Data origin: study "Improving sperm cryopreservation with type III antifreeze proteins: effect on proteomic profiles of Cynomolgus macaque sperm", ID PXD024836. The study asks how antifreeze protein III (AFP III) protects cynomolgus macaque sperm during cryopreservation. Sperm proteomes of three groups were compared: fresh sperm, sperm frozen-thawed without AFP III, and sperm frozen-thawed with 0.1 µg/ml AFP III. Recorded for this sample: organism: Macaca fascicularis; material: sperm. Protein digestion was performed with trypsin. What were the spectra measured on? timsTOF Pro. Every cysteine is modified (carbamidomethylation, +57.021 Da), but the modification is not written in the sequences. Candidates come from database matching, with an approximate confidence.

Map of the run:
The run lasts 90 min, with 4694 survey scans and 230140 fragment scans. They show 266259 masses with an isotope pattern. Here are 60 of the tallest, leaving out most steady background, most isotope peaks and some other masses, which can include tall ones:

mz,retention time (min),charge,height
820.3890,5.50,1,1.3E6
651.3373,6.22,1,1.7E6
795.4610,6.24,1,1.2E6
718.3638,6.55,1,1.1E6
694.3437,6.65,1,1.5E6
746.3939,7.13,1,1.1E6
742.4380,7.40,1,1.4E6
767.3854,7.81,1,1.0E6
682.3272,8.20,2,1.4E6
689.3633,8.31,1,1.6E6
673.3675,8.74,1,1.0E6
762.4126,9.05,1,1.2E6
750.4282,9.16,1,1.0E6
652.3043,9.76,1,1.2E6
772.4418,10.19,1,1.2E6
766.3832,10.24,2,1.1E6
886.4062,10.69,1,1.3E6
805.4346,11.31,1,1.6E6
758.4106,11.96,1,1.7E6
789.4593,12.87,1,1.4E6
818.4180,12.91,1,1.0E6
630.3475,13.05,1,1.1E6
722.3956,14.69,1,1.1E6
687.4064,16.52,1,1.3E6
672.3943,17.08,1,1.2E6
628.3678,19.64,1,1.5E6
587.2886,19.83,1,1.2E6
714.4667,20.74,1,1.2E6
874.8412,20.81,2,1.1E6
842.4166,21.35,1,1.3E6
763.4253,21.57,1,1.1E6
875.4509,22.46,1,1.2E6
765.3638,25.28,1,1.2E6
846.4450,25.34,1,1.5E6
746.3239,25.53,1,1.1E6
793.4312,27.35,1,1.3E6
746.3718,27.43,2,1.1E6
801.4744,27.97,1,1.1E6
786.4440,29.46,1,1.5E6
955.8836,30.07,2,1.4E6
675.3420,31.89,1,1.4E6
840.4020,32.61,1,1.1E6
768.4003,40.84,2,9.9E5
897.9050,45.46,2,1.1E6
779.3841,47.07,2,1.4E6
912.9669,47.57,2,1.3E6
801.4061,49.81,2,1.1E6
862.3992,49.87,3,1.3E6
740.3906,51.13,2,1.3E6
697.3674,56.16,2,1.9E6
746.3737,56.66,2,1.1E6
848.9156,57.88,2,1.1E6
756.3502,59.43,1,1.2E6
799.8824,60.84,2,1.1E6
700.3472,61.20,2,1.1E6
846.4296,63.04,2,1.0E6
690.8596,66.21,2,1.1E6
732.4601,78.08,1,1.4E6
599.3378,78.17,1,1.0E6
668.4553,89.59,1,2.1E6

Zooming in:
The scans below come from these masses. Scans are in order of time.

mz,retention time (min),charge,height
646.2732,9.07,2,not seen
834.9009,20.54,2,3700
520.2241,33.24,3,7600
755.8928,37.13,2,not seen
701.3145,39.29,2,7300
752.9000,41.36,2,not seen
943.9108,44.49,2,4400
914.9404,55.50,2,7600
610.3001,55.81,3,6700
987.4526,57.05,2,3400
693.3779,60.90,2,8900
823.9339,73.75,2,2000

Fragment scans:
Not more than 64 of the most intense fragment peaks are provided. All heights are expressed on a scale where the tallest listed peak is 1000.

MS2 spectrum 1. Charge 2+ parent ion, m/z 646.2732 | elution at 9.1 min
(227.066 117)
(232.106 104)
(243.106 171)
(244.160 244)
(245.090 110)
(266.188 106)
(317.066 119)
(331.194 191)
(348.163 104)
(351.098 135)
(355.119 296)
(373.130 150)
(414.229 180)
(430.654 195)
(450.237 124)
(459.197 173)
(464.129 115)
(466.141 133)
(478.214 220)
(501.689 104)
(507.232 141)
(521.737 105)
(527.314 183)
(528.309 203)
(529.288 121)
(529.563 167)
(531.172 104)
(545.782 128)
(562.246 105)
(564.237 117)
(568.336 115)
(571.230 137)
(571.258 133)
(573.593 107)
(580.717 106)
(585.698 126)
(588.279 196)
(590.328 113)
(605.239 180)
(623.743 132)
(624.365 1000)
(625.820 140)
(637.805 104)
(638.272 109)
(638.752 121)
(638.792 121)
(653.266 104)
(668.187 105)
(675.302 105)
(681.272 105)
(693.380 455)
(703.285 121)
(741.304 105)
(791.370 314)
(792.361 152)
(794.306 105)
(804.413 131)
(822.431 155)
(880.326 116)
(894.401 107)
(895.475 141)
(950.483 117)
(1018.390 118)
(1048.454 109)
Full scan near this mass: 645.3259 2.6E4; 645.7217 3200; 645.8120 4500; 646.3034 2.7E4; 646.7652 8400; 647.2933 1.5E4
Sequence: ENEQS[+79.9663]PPVSPK
Certainty: near certain
Fragment ions:
y2 +PK 244.160
y3 +S 331.194
y5 +PV 527.314
y6 +P 624.365
y7 +S[+79.9663] 791.370
y9 +EQ 1048.454
b3 +ENE 373.130
b5 +QS[+79.9663] 668.187
y7-H3PO4 693.380
y9-H3PO4 950.483
b2-NH3 227.066
b3-H2O 355.119

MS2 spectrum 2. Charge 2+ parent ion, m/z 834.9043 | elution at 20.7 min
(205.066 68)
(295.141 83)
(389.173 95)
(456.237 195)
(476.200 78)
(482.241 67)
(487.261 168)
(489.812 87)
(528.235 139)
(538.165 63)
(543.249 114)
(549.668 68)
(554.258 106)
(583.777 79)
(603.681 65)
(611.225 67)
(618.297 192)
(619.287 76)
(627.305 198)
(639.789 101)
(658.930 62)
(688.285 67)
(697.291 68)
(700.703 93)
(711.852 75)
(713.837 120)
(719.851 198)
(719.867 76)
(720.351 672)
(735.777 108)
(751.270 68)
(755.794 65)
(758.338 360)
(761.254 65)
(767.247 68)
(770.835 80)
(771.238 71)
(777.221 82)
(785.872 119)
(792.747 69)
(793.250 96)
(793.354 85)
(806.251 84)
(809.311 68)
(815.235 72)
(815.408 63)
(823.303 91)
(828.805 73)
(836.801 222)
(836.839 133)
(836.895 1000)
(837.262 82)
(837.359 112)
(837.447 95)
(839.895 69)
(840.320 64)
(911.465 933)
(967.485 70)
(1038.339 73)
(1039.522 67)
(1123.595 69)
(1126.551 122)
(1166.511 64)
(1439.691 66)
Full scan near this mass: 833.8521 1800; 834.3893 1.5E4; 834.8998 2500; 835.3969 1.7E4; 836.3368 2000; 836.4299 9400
Sequence: VMPSQSQPPVMPSQR
Certainty: very likely
Fragment ions:
y4 487.261
y5 +M 618.297
y8 +PPV 911.465
y8++ 456.237
y9 +Q 1039.522
y10 +S 1126.551
y13++ +PSQ 719.851
b5 543.249
b7 +SQ 758.338
y11-NH3++ 619.287
int PSQSQ 528.235

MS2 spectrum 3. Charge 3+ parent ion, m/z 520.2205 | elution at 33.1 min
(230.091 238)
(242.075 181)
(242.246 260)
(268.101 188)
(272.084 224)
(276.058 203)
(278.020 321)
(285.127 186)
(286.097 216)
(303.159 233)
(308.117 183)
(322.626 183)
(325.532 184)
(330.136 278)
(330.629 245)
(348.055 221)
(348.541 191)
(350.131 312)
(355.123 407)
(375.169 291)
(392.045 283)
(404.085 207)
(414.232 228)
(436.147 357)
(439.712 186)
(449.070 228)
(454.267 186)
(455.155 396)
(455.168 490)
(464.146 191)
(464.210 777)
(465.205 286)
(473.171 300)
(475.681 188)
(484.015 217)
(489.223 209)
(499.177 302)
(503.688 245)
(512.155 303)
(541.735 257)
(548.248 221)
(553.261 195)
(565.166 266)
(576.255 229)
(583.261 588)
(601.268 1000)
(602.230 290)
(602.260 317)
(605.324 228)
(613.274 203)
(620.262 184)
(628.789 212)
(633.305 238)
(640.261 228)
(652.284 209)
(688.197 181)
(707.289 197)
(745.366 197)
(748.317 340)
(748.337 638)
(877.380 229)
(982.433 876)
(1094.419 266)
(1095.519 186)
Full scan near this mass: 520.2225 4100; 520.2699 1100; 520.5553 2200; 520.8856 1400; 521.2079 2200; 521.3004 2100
Sequence: TSDCISFFHGMEK
Certainty: very likely
Fragment ions:
y4 464.210
y5 +H 601.268
y6 +F 748.337
y8 +SF 982.433
y9 +I 1095.519
b4 464.146
y5-H2O 583.261
b3-H2O 286.097
a4 436.147
int HGME 455.168

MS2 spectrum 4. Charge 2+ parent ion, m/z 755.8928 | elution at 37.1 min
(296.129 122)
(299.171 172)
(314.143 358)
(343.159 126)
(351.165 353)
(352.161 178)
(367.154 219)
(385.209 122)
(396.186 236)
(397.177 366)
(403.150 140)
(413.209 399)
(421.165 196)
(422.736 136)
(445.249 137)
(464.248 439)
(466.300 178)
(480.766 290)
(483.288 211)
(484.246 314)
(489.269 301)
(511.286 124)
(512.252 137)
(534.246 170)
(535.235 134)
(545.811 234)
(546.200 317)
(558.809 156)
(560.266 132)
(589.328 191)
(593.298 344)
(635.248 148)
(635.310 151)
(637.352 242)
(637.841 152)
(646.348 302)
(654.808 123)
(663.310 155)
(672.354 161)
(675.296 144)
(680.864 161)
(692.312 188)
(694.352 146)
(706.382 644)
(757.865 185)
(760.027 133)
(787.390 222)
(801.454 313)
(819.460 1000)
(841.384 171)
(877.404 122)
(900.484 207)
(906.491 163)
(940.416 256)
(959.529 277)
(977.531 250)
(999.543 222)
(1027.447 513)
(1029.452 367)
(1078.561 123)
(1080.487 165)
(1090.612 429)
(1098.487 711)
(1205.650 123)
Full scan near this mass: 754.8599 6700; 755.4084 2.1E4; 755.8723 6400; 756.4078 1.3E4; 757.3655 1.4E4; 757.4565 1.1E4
Sequence: SAHTPVIISALNSSN
Certainty: near certain
Fragment ions:
y4 421.165
y5 +L 534.246
y7 +SA 692.312
b3 +SAH 296.129
b4 +T 397.177
b6 +PV 593.298
b7 +I 706.382
b8 +I 819.460
b9 +S 906.491
b10 +A 977.531
b10++ 489.269
b11 +L 1090.612
b11++ 545.811
b13++ +NS 646.348
y4-H2O 403.150
y8-H2O 787.390
y10-H2O 999.543
b8-H2O 801.454
b10-H2O 959.529
b14-H2O++ 680.864
int ALN 299.171

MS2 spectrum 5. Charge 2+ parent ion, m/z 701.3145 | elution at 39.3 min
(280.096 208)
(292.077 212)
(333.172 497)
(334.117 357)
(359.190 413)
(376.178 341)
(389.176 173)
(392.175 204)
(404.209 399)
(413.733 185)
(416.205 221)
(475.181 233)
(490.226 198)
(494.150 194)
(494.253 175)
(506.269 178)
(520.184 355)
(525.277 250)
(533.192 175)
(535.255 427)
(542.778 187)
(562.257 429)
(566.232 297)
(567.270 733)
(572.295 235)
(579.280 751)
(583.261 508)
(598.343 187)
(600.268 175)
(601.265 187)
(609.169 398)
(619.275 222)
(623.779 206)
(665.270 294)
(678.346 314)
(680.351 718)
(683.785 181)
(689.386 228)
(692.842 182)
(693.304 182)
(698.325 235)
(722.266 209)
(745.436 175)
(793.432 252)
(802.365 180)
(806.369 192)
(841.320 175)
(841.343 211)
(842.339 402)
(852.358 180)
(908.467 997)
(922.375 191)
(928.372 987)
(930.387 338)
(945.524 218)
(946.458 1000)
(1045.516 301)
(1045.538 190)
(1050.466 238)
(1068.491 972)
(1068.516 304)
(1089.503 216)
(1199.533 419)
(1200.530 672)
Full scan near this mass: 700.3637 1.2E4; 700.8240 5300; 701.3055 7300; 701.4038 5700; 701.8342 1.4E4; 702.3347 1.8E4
Sequence: AMMCDIIYAGEK
Certainty: very likely
Fragment ions:
y3 +GEK 333.172
y4 +A 404.209
y5 +Y 567.270
y6 +I 680.351
y7 +I 793.432
y8 +D 908.467
y9 +C 1068.491
y10 +M 1199.533
y10++ 600.268
b3 +AMM 334.117
b4 +C 494.150
b5 +D 609.169
b6 +I 722.266
y9-H2O 1050.466
int MCDI 520.184

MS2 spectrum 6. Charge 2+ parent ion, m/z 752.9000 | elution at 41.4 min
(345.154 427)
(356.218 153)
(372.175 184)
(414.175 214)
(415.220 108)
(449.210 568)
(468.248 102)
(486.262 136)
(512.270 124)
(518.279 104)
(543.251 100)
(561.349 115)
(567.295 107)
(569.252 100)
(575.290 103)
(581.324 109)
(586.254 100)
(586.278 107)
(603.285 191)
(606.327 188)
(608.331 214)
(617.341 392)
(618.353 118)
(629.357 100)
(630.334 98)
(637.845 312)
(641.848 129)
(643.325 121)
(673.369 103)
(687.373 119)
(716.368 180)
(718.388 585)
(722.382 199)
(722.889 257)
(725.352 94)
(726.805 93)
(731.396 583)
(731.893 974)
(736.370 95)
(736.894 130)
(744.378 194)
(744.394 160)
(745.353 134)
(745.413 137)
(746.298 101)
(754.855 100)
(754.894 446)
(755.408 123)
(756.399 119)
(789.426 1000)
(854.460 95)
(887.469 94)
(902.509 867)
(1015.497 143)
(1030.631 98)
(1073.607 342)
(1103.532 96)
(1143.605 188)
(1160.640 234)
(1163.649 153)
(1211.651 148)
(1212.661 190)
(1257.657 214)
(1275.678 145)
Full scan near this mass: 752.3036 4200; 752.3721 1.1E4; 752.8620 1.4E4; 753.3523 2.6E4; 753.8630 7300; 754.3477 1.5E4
Sequence: MVNSK[+43.0058]LATVEELK
Certainty: very likely
Fragment ions:
y4 518.279
y5 +V 617.341
y6 +T 718.388
y7 +A 789.426
y8 +L 902.509
y9 +K[+43.0058] 1073.607
y10 +S 1160.640
y11++ +N 637.845
y12++ +V 687.373
b3 +MVN 345.154
b5 +SK[+43.0058] 603.285
b6 +L 716.368
y10-NH3 1143.605
y11-NH3 1257.657
b4-H2O 414.175
b5-NH3 586.254
a5 575.290
precursor-NH3++ 744.378
int EEL 372.175
int NSK[+43.0058]L 486.262

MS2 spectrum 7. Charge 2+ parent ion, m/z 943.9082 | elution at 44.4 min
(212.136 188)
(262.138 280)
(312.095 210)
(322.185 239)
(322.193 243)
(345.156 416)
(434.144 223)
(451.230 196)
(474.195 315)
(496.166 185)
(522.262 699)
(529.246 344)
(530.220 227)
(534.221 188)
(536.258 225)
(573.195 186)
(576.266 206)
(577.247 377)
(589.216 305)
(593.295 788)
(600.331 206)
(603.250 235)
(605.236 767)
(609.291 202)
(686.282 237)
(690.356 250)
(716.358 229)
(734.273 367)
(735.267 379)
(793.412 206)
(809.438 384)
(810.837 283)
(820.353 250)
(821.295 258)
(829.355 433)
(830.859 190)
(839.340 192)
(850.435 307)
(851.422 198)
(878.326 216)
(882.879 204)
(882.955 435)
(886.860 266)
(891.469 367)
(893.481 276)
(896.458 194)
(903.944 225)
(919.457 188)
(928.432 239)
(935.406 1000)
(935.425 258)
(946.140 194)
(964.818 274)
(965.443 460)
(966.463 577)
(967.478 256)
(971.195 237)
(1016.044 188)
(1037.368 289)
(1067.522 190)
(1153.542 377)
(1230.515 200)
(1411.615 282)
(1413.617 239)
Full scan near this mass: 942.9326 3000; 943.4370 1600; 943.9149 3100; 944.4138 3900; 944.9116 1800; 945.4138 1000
Sequence: VMNMEESTN[+0.9840]GSLAAEFR
Certainty: very likely
Fragment ions:
y2 +FR 322.185
y3 +E 451.230
y4 +A 522.262
y5 +A 593.295
y7 +SL 793.412
y8 +G 850.435
y11 +STN[+0.9840] 1153.542
y13 +EE 1411.615
b3 +VMN 345.156
b5 +ME 605.236
b6 +E 734.273
y5-NH3 576.266

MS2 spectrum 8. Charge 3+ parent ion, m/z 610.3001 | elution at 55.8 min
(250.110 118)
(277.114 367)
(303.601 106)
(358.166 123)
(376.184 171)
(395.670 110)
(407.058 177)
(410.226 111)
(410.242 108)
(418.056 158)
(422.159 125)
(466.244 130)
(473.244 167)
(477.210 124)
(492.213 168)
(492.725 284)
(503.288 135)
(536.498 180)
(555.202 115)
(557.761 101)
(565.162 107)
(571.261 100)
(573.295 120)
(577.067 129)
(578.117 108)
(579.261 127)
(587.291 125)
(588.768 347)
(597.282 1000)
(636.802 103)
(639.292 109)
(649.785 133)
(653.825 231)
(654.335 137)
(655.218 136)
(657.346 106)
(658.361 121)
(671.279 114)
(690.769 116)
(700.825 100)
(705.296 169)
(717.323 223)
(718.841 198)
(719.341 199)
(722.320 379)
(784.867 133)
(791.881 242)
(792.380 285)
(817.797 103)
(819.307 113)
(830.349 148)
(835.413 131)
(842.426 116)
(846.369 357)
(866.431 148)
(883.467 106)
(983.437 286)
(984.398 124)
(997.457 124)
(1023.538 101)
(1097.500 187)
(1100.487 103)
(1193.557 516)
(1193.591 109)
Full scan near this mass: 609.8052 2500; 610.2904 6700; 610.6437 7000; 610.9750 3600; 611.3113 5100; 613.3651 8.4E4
Sequence: FVFEIPLHEMNPNNK
Certainty: near certain
Fragment ions:
y6 717.323
y7 +E 846.369
y8 +H 983.437
y8++ 492.213
y10 +PL 1193.557
y10++ 597.282
y11++ +I 653.825
y13++ +FE 791.881
b13++ 784.867
y3-NH3 358.166
y10-NH3++ 588.768
b12-H2O++ 718.841
b12-NH3++ 719.341
int VFE 376.184
int PLHEMN 722.320
y13++ iso1 792.380

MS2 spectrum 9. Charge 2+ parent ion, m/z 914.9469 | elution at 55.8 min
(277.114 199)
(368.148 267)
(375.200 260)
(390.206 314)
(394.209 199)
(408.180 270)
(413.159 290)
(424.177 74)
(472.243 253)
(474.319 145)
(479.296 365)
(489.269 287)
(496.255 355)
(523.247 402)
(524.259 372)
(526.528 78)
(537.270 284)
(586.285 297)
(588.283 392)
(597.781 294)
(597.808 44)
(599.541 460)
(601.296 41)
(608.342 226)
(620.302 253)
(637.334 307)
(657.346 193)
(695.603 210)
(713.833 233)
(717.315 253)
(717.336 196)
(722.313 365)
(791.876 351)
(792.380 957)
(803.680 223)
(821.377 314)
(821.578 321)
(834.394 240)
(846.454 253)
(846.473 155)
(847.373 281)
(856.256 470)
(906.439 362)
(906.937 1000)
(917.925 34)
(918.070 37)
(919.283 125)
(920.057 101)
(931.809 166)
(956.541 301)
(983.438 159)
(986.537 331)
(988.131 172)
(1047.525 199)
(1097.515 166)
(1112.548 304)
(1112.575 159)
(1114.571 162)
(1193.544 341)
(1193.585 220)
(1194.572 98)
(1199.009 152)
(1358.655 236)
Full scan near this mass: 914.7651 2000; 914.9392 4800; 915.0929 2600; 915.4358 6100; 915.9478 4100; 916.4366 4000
The same neutral mass as scan 8, at another charge and at about the same time. Recurring here: scan 8's y6, y8 and y13++.
Sequence: FVFEIPLHEMNPNNK
Certainty: near certain
Fragment ions:
y3 +NNK 375.200
y4 +P 472.243
y5 +N 586.285
y6 +M 717.336
y8 +HE 983.438
y10 +PL 1193.585
y13++ +FEI 791.876
b3 +FVF 394.209
b4 +E 523.247
b7 +IPL 846.473
b9 +HE 1112.575
y10-H2O++ 588.283
precursor-NH3++ 906.439
int VFEI 489.269

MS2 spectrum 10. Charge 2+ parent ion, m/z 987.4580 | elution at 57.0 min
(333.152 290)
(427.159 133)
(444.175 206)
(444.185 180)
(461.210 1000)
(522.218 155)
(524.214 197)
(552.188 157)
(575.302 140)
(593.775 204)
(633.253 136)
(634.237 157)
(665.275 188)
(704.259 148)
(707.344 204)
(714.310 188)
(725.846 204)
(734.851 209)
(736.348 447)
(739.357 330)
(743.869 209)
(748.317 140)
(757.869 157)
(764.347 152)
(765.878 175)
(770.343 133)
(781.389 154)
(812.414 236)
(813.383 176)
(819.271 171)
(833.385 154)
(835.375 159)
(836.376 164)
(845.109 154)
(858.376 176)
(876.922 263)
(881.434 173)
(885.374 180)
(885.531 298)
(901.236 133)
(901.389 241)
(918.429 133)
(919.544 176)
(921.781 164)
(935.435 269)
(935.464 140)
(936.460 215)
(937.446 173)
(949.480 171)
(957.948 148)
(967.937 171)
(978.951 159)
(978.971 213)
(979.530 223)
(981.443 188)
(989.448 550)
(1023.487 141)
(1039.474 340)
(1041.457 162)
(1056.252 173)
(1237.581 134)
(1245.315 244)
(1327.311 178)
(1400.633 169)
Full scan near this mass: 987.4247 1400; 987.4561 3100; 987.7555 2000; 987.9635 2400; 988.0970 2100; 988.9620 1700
Sequence: NTGYSQLK[+43.0058]STNYIQQW
Certainty: toss-up
Fragment ions:
y2 +QW 333.152
y3 +Q 461.210
y8 1039.474
b7 764.347
b8 +K[+43.0058] 935.464
b11 +STN 1237.581
b12 +Y 1400.633
y3-NH3 444.185
y7-NH3 935.435
b6-H2O 633.253
b6-NH3 634.237
b8-NH3 918.429
b15-NH3++ 876.922
precursor-NH3++ 978.951

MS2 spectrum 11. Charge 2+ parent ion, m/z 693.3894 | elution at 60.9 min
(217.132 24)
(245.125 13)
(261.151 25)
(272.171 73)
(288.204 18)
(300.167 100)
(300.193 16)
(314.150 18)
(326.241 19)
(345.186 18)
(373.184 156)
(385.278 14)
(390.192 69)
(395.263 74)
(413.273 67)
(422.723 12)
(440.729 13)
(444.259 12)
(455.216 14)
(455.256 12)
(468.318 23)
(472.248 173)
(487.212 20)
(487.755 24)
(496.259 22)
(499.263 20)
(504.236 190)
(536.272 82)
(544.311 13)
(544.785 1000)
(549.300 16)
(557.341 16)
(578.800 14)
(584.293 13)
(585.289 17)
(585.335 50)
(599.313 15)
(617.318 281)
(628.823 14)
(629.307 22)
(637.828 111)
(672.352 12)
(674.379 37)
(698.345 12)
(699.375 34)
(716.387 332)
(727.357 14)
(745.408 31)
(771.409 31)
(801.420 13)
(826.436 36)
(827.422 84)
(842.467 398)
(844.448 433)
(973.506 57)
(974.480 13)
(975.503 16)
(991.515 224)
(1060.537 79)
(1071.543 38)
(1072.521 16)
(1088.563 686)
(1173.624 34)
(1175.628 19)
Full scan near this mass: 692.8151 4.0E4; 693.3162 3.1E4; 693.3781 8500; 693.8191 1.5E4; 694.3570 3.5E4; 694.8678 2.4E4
Sequence: LVISMPASLGELR
Certainty: near certain
Fragment ions:
y2 +LR 288.204
y6 674.379
y7 +A 745.408
y8 +P 842.467
y9 +M 973.506
y10 +S 1060.537
y11 +I 1173.624
b3 +LVI 326.241
b4 +S 413.273
b5 +M 544.311
y11-NH3++ 578.800
b4-H2O 395.263
a4 385.278

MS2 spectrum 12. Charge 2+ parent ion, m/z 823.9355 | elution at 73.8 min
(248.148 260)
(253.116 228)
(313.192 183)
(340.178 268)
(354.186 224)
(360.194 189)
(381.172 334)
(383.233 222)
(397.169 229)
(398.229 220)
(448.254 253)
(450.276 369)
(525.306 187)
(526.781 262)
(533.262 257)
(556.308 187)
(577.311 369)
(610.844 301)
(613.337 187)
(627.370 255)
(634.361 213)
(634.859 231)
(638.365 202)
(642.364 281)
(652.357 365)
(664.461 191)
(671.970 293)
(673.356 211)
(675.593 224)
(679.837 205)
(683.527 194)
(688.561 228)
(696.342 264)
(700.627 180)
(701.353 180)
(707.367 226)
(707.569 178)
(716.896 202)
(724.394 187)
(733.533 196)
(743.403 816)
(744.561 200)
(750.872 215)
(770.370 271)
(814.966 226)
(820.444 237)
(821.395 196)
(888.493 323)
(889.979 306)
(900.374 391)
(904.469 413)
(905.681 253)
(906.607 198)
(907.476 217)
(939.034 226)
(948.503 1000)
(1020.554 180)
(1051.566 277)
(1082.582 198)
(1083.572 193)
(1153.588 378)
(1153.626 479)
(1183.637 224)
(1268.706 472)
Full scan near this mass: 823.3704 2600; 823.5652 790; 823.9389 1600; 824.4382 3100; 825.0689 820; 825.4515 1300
Sequence: VFVTPQAPLEAIQAY
Certainty: very likely
Fragment ions:
y2 +AY 253.116
y3 +Q 381.172
y8 904.469
b7 743.403
b10 +PLE 1082.582
b11 +A 1153.626

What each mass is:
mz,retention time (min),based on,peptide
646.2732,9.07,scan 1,ENEQS[+79.9663]PPVSPK
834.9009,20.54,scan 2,VMPSQSQPPVMPSQR
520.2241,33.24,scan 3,TSDCISFFHGMEK
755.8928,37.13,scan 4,SAHTPVIISALNSSN
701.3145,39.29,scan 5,AMMCDIIYAGEK
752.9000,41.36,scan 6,MVNSK[+43.0058]LATVEELK
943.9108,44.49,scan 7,VMNMEESTN[+0.9840]GSLAAEFR
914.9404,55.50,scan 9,FVFEIPLHEMNPNNK
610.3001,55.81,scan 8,FVFEIPLHEMNPNNK
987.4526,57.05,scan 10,NTGYSQLK[+43.0058]STNYIQQW (only a guess)
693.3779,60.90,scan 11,LVISMPASLGELR
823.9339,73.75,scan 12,VFVTPQAPLEAIQAY